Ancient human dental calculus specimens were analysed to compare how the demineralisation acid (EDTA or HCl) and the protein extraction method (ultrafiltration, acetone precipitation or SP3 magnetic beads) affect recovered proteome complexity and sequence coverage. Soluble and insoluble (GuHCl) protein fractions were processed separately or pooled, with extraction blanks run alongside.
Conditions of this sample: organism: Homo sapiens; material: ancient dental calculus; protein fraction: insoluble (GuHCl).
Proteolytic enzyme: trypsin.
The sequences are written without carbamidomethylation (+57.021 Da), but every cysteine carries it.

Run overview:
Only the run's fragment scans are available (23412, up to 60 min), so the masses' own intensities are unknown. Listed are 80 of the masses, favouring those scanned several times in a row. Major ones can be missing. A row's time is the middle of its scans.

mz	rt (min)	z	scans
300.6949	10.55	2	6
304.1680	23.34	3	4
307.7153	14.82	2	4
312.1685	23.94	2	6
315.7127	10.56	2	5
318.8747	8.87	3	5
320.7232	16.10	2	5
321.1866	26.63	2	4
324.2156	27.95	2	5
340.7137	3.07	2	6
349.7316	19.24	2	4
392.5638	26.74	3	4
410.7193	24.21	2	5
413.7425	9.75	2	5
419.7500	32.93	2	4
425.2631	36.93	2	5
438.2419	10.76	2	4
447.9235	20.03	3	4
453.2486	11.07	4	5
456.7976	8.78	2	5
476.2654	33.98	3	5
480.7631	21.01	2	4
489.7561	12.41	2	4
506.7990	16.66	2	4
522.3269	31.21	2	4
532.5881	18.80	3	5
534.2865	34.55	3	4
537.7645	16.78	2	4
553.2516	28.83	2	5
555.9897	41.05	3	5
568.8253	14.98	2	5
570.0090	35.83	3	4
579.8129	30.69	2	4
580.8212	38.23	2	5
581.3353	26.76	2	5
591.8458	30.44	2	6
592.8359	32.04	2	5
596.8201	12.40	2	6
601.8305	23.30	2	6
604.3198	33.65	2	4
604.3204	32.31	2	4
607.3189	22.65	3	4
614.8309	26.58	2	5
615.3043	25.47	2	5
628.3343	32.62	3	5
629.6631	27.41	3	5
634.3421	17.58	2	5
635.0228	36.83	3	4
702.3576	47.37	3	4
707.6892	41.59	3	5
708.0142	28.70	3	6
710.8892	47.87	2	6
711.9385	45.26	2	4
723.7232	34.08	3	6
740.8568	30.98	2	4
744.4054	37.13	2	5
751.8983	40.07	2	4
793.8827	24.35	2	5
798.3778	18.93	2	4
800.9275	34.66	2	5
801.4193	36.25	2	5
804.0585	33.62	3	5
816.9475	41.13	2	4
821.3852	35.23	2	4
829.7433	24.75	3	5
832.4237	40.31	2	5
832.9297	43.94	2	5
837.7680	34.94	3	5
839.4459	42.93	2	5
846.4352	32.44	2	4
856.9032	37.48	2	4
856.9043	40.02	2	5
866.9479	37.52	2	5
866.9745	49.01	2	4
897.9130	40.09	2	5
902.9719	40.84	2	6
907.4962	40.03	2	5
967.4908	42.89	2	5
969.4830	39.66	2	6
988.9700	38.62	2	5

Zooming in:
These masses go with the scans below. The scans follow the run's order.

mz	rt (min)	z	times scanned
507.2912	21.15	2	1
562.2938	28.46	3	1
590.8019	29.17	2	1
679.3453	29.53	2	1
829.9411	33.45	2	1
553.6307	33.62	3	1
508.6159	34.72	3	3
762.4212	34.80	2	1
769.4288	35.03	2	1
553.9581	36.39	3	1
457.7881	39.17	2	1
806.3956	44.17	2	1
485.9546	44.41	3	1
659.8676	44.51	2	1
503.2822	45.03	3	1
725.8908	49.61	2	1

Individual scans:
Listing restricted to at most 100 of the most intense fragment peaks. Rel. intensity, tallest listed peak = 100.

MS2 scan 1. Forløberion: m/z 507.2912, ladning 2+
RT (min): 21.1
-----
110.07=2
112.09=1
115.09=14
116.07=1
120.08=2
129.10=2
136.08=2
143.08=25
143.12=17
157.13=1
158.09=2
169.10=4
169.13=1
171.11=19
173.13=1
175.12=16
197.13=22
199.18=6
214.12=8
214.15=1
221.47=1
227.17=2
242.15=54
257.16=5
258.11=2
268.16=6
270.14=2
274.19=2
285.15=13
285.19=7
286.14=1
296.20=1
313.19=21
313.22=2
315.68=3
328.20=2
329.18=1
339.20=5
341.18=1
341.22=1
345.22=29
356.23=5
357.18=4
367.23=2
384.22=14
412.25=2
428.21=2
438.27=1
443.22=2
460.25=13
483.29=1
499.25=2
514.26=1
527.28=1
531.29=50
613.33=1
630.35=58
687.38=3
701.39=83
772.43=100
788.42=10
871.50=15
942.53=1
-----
Peptide matches: {"AAVAAVADAVR": "99%"}
Ion assignments:
y1	175.12
y2	274.19
y3	345.22
y4	460.25
y5	531.29
y6	630.35
y6^2	315.68
y7	701.39
y8	772.43
y9	871.50
y10	942.53
b2	143.08
b3	242.15
b4	313.19
b5	384.22
b6	483.29
y1-17	158.09
y2-17	257.16
y3-17	328.20
y4-17	443.22
y5-17	514.26
y6-17	613.33
a2	115.09
a3	214.15
a4	285.19
a5	356.23
AV-28 internal	143.12
AV internal	171.11
ADA internal	258.11
VAD internal	286.14
VAAV internal	341.22
AVAD internal	357.18
imm R-17	112.09

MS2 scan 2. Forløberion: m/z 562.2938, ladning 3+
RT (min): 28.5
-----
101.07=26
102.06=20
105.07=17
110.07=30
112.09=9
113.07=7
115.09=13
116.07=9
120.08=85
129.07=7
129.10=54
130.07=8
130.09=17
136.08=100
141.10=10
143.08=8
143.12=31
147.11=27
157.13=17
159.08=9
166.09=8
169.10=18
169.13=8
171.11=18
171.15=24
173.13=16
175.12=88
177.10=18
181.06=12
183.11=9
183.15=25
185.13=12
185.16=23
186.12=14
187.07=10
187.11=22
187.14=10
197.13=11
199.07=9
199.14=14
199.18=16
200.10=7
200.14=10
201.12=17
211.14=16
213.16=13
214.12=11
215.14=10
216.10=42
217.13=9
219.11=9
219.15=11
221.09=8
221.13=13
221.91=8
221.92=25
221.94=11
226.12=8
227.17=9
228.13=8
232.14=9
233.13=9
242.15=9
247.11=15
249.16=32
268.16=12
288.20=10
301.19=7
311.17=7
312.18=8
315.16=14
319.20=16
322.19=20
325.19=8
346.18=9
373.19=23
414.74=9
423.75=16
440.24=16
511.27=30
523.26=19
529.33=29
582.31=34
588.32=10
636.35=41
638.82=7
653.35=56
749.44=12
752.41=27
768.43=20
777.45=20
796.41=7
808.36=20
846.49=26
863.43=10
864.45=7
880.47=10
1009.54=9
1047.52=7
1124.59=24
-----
Peptide matches: {"SQVM[+15.9949]VPFQVAAAGAHR": "99%"}
Ion assignments:
y1	175.12
y2	312.18
y4	440.24
y5	511.27
y6	582.31
y7	653.35
y8	752.41
y9	880.47
y11	1124.59
b2	216.10
b3	315.16
b2-17	199.07
AAG internal	200.10
AAA internal	214.12
VAA internal	242.15
VM[+15.9949]V internal	346.18
PFQ internal	373.19
imm Q	101.07
imm H	110.07
imm R-17	112.09
imm F	120.08

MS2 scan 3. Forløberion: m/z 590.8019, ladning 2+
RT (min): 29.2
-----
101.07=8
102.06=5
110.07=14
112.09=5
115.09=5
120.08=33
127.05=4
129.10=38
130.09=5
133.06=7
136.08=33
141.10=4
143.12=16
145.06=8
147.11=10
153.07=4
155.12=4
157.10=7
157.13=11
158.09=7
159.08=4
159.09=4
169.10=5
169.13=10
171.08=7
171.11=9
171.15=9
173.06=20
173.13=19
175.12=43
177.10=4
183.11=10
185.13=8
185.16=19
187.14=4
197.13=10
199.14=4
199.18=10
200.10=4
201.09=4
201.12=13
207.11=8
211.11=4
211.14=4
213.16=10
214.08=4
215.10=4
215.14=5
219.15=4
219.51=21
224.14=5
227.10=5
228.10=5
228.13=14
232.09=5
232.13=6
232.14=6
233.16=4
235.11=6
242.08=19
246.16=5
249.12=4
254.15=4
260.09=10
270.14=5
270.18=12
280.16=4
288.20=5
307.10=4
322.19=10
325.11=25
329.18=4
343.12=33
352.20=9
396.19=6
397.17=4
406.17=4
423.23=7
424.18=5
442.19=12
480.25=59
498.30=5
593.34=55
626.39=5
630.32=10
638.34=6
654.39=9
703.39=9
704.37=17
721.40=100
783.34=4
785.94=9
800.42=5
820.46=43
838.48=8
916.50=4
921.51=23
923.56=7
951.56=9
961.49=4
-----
Peptide matches: {"DGSTIQVGTFR": "95%"}
Ion assignments:
y1	175.12
y2	322.19
y3	423.23
y4	480.25
y7	820.46
y8	921.51
b2	173.06
b3	260.09
y1-17	158.09
b3-18	242.08
b4-18	343.12
a2	145.06
a3	232.09
imm Q	101.07
imm R-17	112.09
imm F	120.08

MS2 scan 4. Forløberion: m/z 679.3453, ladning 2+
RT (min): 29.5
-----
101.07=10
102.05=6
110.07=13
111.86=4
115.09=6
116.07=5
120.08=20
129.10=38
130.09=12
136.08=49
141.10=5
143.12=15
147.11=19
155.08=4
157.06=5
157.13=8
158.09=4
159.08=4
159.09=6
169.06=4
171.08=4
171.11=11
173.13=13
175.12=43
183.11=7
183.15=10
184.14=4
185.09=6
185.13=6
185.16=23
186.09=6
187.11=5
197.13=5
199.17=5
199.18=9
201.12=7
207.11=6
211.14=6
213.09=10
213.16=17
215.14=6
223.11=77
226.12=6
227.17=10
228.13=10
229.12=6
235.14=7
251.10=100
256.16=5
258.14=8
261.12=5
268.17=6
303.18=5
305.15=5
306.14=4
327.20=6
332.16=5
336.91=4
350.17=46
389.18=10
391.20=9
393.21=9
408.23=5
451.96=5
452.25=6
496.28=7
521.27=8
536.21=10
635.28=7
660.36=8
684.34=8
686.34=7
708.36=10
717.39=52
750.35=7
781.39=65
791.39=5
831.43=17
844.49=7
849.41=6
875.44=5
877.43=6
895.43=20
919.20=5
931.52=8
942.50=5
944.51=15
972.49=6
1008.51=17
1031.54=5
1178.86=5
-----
Peptide matches: {"SYVLNPYQM[+15.9949]VK": "99%"}
Ion assignments:
y1	147.11
y3	393.21
y4	521.27
y5	684.34
y6	781.39
y6^2	391.20
y7	895.43
y8	1008.51
b2	251.10
b3	350.17
y1-18	129.10
y1-17	130.09
y6-64	717.39
y7-64	831.43
y8-64	944.51
b3-18	332.16
a2	223.11
VLN internal	327.20
PYQ internal	389.18
PYQM[+15.9949] internal	536.21
PYQM[+15.9949]V internal	635.28
imm Q	101.07
imm Y	136.08

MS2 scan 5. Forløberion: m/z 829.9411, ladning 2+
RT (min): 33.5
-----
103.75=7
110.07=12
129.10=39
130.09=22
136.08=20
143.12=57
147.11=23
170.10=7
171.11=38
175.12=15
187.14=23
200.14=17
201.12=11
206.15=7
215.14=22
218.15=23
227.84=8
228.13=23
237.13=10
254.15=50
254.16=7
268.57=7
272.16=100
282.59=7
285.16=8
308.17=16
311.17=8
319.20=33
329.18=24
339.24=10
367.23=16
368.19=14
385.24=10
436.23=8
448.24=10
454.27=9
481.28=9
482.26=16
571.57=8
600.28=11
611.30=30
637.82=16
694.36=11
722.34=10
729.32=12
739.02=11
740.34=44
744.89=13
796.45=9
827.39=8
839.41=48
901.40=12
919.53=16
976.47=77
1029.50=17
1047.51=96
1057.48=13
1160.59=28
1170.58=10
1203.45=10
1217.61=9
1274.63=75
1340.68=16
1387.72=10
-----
Peptide matches: {"GITINIAHVEYETAK": "99%"}
Ion assignments:
y1	147.11
y2	218.15
y3	319.20
y4	448.24
y5	611.30
y6	740.34
y7	839.41
y8	976.47
y9	1047.51
y10	1160.59
y11	1274.63
y11^2	637.82
y12	1387.72
y12^2	694.36
y13^2	744.89
b2	171.11
b3	272.16
b4	385.24
b9	919.53
b12	1340.68
y1-18	129.10
y1-17	130.09
y2-18	200.14
y2-17	201.12
y6-18	722.34
y9-18	1029.50
b3-18	254.15
b4-18	367.23
b5-18	481.28
b5-17	482.26
a2	143.12
IT-28 internal	187.14
IT internal	215.14
IN internal	228.13
HV internal	237.13
AHV internal	308.17
TIN-18 internal	311.17
TIN internal	329.18
NIAH internal	436.23
imm H	110.07
imm Y	136.08

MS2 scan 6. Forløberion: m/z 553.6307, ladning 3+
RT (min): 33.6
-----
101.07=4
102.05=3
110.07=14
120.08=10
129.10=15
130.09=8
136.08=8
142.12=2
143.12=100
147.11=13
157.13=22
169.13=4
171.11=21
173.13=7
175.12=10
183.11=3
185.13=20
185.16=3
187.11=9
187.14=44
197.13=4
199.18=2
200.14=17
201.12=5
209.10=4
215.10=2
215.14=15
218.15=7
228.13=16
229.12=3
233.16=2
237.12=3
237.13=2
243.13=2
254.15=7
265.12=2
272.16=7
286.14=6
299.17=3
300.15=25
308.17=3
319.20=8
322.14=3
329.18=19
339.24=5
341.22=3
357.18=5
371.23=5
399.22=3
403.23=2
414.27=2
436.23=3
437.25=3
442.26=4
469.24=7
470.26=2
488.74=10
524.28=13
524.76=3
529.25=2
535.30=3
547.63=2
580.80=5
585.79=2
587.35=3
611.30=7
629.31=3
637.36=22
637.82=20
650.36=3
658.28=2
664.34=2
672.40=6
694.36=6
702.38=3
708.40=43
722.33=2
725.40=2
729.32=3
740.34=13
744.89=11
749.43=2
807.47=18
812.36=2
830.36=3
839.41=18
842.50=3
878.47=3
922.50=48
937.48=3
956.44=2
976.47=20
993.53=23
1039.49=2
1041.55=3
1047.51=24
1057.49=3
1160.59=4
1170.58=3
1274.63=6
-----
The same neutral mass as scan 5, at another charge and at about the same time. Shared peaks include that scan's y7, y8, y9, y10, y11, y11^2, y12^2 and y13^2.
Peptide matches: {"GITINIAHVEYETAK": "99%"}
Ion assignments:
y1	147.11
y2	218.15
y3	319.20
y5	611.30
y6	740.34
y7	839.41
y8	976.47
y8^2	488.74
y9	1047.51
y10	1160.59
y10^2	580.80
y11	1274.63
y11^2	637.82
y12^2	694.36
y13^2	744.89
b2	171.11
b3	272.16
y1-18	129.10
y1-17	130.09
y2-18	200.14
y2-17	201.12
y6-18	722.33
y11-17^2	629.31
b3-18	254.15
a2	143.12
p-18^3	547.63
NIA internal	299.17
AHV internal	308.17
TIN internal	329.18
INI internal	341.22
NIAH internal	436.23
ITIN internal	442.26
imm E	102.05
imm H	110.07
imm Y	136.08

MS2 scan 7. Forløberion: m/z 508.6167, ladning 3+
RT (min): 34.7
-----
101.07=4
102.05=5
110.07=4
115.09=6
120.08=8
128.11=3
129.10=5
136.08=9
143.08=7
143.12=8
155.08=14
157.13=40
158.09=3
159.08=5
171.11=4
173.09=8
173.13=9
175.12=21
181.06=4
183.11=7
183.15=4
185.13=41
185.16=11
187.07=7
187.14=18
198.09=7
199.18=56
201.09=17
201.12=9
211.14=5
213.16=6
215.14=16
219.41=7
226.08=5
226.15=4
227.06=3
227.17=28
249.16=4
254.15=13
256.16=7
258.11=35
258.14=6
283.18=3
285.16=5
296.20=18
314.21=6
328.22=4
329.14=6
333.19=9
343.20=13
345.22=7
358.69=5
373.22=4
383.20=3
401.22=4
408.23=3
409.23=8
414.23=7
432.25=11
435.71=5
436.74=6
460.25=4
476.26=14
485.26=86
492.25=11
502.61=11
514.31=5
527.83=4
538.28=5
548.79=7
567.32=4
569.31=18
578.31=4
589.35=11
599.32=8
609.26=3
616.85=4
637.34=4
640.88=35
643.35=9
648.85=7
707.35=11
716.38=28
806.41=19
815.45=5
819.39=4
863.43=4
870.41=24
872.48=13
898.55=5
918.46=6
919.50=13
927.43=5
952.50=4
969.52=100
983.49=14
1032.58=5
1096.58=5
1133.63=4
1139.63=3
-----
Peptide matches: {"IAAEGLPGVFHVSAR": "99%"}
Ion assignments:
y1	175.12
y3	333.19
y4	432.25
y5	569.31
y5^2	285.16
y6	716.38
y6^2	358.69
y7	815.45
y7^2	408.23
y8	872.48
y8^2	436.74
y9	969.52
y9^2	485.26
y11	1139.63
b2	185.13
b3	256.16
y1-17	158.09
y9-17	952.50
y9-18^2	476.26
a2	157.13
p-18^3	502.61
PGV internal	254.15
AEG internal	258.11
VSA internal	258.14
AAEG internal	329.14
PGVF internal	401.22
PGVFH internal	538.28
PGVFHV internal	637.34
imm E	102.05
imm H	110.07
imm F	120.08

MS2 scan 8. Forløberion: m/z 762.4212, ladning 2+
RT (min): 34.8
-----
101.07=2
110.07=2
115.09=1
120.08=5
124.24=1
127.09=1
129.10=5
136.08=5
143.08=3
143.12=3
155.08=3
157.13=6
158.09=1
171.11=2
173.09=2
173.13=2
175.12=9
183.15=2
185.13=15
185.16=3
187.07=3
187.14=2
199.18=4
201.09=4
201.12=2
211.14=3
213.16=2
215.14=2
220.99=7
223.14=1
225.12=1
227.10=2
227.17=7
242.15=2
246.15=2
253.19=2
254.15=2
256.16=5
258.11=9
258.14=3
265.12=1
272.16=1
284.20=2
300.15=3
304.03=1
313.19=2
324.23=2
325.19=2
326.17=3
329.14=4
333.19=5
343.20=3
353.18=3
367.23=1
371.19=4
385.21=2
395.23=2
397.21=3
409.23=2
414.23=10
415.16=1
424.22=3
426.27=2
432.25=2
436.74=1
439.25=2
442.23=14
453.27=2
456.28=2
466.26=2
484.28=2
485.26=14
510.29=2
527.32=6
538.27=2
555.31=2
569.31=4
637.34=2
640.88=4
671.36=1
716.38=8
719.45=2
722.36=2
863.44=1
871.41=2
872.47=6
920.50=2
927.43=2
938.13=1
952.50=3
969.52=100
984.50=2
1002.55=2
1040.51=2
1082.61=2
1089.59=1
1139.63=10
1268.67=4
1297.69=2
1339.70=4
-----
Same neutral mass as scan 7, in a different charge state and at about the same time. The peaks in common include scan 7's y4, y5, y6, y8, y8^2, y9, y9^2 and y11.
Peptide matches: {"IAAEGLPGVFHVSAR": "99%"}
Ion assignments:
y1	175.12
y2	246.15
y3	333.19
y4	432.25
y5	569.31
y6	716.38
y8	872.47
y8^2	436.74
y9	969.52
y9^2	485.26
y10	1082.61
y11	1139.63
y12	1268.67
y13	1339.70
b2	185.13
b3	256.16
b4	385.21
b5	442.23
b6	555.31
y1-17	158.09
y9-17	952.50
b5-18	424.22
a2	157.13
a5	414.23
a6	527.32
AA-28 internal	115.09
PG-28 internal	127.09
AA internal	143.08
GL-28 internal	143.12
PG internal	155.08
GL internal	171.11
AE-28 internal	173.09
LP-28 internal	183.15
EG internal	187.07
AE internal	201.09
LP internal	211.14
PGV internal	254.15
AEG internal	258.11
VSA internal	258.14
EGL internal	300.15
GLPG internal	325.19
AAEG internal	329.14
LPGV internal	367.23
AEGL internal	371.19
EGLP internal	397.21
PGVFH internal	538.27
PGVFHV internal	637.34
imm H	110.07
imm F	120.08

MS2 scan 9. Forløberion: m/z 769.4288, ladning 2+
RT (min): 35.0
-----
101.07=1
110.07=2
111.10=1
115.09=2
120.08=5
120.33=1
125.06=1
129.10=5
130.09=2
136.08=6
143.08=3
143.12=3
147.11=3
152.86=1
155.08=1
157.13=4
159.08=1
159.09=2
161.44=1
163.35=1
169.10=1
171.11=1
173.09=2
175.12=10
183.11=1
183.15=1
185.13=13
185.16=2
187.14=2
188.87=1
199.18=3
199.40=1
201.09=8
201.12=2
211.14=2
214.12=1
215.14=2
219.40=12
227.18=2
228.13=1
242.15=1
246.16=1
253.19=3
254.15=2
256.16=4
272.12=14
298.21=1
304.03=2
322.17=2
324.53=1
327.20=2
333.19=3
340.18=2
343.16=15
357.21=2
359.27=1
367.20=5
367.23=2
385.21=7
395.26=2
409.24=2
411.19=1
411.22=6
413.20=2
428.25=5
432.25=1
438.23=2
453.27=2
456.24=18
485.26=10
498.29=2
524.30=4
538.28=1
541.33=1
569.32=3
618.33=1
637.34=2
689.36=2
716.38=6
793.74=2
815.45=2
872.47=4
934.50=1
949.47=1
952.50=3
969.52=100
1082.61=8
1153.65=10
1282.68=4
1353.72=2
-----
Peptide matches: not identified

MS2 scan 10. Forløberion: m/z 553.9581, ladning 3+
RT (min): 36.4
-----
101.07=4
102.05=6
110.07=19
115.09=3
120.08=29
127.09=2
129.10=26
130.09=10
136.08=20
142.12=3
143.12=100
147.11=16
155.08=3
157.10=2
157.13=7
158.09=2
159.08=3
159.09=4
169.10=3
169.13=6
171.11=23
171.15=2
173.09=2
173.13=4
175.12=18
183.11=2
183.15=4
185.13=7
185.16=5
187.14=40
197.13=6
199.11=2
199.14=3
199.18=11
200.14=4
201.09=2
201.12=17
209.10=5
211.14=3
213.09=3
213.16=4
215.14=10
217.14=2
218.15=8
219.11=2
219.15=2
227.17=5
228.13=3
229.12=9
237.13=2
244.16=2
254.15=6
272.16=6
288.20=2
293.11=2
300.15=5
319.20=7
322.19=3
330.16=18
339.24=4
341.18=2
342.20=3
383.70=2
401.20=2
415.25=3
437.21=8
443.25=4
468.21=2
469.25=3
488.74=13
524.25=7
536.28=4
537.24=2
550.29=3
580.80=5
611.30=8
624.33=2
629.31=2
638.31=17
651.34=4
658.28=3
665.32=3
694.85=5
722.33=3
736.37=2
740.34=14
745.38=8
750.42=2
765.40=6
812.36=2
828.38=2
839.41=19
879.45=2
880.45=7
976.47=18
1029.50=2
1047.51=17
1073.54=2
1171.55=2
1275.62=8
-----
Relative to scan 6, the neutral mass is about 0.98 Da heavier. The peaks in common include that scan's y3, y5, y6, y7, y8, y8^2, y9 and y10^2. Moved by the same mass, divided by the ion's charge: that scan's y11 to 1275.62, y11^2 to 638.31, y12^2 to 694.85, y13^2 to 745.38.
Peptide matches: {"GITIN[+0.9840]IAHVEYETAK": "99%"}
Ion assignments:
y1	147.11
y2	218.15
y3	319.20
y5	611.30
y6	740.34
y7	839.41
y8	976.47
y8^2	488.74
y9	1047.51
y9^2	524.25
y10^2	580.80
y11	1275.62
y11^2	638.31
y12^2	694.85
y13^2	745.38
b2	171.11
b3	272.16
y1-18	129.10
y1-17	130.09
y2-18	200.14
y2-17	201.12
y6-18	722.33
y9-18	1029.50
y11-18^2	629.31
y13-18^2	736.37
b3-18	254.15
a2	143.12
a3	244.16
TA-18 internal	155.08
IA-28 internal	157.13
TA internal	173.09
IA internal	185.13
IT-28 internal	187.14
IT-18 internal	197.13
AH internal	209.10
IT internal	215.14
IN[+0.9840] internal	229.12
HV internal	237.13
EY internal	293.11
N[+0.9840]IA internal	300.15
IAH internal	322.19
TIN[+0.9840] internal	330.16
IN[+0.9840]I internal	342.20
N[+0.9840]IAH internal	437.21
ITIN[+0.9840] internal	443.25
imm E	102.05
imm H	110.07
imm Y	136.08

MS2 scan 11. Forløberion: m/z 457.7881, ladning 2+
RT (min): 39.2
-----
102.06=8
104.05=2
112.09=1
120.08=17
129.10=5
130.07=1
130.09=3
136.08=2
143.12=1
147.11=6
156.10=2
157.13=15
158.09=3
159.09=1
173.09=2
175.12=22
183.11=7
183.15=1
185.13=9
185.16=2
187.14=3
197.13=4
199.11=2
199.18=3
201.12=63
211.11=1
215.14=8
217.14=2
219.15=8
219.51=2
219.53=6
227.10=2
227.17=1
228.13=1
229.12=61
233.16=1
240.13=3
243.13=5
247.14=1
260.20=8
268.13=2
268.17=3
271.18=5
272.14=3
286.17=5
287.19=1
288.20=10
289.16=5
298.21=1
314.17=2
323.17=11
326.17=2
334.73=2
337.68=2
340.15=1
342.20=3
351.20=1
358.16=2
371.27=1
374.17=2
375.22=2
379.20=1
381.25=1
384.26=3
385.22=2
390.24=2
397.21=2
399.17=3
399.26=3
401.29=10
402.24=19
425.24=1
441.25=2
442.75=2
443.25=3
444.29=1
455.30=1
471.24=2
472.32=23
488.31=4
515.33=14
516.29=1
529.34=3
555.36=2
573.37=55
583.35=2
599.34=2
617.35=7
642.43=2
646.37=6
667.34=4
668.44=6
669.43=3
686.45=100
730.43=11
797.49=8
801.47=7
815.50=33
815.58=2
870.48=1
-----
Peptide matches: {"VQ[+0.9840]LTALLR": "99%"}
Ion assignments:
y1	175.12
y2	288.20
y3	401.29
y4	472.32
y5	573.37
y5^2	287.19
y6	686.45
y7	815.50
b2	229.12
b3	342.20
b4	443.25
y1-17	158.09
y2-17	271.18
y3-17	384.26
y4-17	455.30
y5-18	555.36
y6-18	668.44
y6-17	669.43
y6-18^2	334.73
y7-18	797.49
b2-18	211.11
b4-18	425.24
a2	201.12
AL-28 internal	157.13
TA internal	173.09
AL internal	185.13
LT-28 internal	187.14
LT-18 internal	197.13
LL-28 internal	199.18
LT internal	215.14
LL internal	227.17
Q[+0.9840]L internal	243.13
LTA-18 internal	268.17
LTA internal	286.17
ALL internal	298.21
LTAL internal	399.26
imm R-17	112.09

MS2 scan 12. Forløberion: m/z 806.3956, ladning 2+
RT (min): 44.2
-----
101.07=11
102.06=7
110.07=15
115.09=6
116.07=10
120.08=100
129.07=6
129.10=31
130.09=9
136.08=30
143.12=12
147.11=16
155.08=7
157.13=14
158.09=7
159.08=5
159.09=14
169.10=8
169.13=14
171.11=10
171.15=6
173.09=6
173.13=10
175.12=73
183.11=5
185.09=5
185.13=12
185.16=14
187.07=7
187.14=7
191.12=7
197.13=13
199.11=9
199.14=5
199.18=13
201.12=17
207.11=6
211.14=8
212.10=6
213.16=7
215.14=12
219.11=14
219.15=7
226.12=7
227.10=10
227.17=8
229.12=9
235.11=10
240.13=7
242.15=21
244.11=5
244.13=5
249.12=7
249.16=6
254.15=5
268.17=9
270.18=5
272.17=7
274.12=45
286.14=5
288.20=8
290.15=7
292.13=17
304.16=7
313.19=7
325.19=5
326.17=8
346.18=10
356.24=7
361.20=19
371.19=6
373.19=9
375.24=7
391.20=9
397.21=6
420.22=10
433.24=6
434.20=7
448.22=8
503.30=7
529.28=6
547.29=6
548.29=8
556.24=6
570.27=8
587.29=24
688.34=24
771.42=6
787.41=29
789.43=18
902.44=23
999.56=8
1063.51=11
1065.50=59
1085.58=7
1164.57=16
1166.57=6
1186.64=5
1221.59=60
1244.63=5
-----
Peptide matches: {"GSFVGVYN[+0.9840]VTPQ[+0.9840]WR": "99%"}
Ion assignments:
y1	175.12
y2	361.20
y4	587.29
y5	688.34
y6	787.41
y7	902.44
y8	1065.50
y9	1164.57
y10	1221.59
b3	292.13
b4	391.20
b5	448.22
b6	547.29
y1-17	158.09
y4-17	570.27
b3-18	274.12
b4-18	373.19
b6-18	529.28
a5	420.22
TP-28 internal	171.11
VT-28 internal	173.13
VT-18 internal	183.11
TP internal	199.11
VT internal	201.12
SF-28 internal	207.11
PQ[+0.9840] internal	227.10
SF internal	235.11
FVG internal	304.16
imm F	120.08
imm Y	136.08
imm W	159.09

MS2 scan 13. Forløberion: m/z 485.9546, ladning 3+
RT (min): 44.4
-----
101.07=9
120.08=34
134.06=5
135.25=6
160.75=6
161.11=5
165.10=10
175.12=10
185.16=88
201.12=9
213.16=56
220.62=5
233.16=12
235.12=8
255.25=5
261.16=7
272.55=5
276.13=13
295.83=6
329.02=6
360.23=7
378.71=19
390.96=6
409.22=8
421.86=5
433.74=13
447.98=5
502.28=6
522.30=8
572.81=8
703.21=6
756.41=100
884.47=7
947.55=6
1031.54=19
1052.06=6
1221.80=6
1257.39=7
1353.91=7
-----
Peptide matches: {"VLVLFQPHLFSR": "99%"}
Ion assignments:
y1	175.12
y3	409.22
y4	522.30
y6	756.41
y6^2	378.71
y7	884.47
y8	1031.54
y9^2	572.81
b2	213.16
y7-18^2	433.74
a2	185.16
LF-28 internal	233.16
PH internal	235.12
LF internal	261.16
FQ internal	276.13
VLF internal	360.23
imm Q	101.07
imm F	120.08

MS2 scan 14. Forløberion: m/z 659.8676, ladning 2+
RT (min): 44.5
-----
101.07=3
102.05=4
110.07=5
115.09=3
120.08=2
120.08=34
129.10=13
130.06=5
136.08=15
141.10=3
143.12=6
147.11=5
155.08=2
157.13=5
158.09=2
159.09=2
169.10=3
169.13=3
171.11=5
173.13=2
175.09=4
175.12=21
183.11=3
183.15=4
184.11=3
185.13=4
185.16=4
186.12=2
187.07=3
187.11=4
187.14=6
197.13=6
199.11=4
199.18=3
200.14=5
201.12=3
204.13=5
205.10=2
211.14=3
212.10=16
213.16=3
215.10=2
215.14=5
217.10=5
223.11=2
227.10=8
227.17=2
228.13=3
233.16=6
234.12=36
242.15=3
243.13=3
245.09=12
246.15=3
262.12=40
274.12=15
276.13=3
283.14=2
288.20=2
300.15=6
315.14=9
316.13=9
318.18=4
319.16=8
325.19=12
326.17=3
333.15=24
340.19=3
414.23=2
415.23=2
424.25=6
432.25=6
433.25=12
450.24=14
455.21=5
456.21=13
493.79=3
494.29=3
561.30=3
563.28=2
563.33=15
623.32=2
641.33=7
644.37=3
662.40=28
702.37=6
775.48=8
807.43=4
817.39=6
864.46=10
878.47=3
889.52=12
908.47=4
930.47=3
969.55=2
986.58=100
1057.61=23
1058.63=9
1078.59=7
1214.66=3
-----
Peptide matches: {"NFAPNIVIGFAR": "99%"}
Ion assignments:
y1	175.12
y2	246.15
y4	450.24
y5	563.33
y6	662.40
y7	775.48
y8	889.52
y9	986.58
y9^2	493.79
y10	1057.61
b2	262.12
b3	333.15
y1-17	158.09
y9-17	969.55
b2-17	245.09
b3-18	315.14
b3-17	316.13
a2	234.12
AP-28 internal	141.10
IG-28 internal	143.12
AP internal	169.10
IG internal	171.11
PN-28 internal	184.11
IV-28 internal	185.16
NI-28 internal	200.14
GF internal	205.10
PN internal	212.10
IV internal	213.16
NI internal	228.13
GFA internal	276.13
APN internal	283.14
IGF internal	318.18
PNI internal	325.19
PNIV internal	424.25
imm F	120.08
y9^2 isotope	494.29

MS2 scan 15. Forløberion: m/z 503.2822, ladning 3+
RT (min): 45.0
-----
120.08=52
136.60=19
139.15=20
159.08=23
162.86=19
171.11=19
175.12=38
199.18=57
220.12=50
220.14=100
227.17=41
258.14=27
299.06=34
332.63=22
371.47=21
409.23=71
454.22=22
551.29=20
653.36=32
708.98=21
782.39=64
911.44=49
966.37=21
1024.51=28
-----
Peptide matches: {"TGVILIEEMLPHR": "99%"}
Ion assignments:
y1	175.12
y3	409.23
y5	653.36
y6	782.39
y7	911.44
y8	1024.51
b2	159.08
b3	258.14

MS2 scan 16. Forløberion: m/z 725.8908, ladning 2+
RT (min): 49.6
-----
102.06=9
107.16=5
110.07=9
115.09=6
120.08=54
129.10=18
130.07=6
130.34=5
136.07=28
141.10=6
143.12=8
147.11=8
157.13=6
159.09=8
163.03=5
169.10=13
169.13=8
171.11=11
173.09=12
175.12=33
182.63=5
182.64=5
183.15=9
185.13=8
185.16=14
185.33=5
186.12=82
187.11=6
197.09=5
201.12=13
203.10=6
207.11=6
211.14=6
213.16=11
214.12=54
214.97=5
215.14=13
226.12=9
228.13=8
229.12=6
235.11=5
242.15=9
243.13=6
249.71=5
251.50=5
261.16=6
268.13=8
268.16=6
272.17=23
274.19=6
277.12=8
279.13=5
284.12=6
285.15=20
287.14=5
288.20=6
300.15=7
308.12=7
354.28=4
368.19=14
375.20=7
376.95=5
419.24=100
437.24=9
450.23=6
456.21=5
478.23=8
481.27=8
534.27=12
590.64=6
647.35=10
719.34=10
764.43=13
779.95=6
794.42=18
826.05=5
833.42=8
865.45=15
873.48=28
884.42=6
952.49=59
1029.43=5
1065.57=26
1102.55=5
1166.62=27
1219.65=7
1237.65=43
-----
Peptide matches: {"NVATLSAFLDPFR": "99%"}
Ion assignments:
y1	175.12
y3	419.24
y4	534.27
y5	647.35
y6	794.42
y7	865.45
y8	952.49
y9	1065.57
y10	1166.62
y11	1237.65
b2	214.12
b3	285.15
y11-18	1219.65
b2-17	197.09
b3-17	268.13
b4-18	368.19
b5-18	481.27
a2	186.12
VA-28 internal	143.12
VA internal	171.11
AT internal	173.09
LS internal	201.12
TL internal	215.14
LD internal	229.12
FL internal	261.16
imm F	120.08

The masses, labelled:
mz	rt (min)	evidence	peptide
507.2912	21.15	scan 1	AAVAAVADAVR
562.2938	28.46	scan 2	SQVM[+15.9949]VPFQVAAAGAHR
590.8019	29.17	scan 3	DGSTIQVGTFR
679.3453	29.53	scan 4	SYVLNPYQM[+15.9949]VK
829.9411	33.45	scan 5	GITINIAHVEYETAK
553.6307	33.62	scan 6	GITINIAHVEYETAK
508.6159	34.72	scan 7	IAAEGLPGVFHVSAR
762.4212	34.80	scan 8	IAAEGLPGVFHVSAR
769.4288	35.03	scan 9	unlabelled
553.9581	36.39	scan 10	GITIN[+0.9840]IAHVEYETAK
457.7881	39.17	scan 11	VQ[+0.9840]LTALLR
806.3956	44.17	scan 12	GSFVGVYN[+0.9840]VTPQ[+0.9840]WR
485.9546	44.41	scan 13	VLVLFQPHLFSR
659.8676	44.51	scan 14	NFAPNIVIGFAR
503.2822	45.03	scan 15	TGVILIEEMLPHR
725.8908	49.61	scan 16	NVATLSAFLDPFR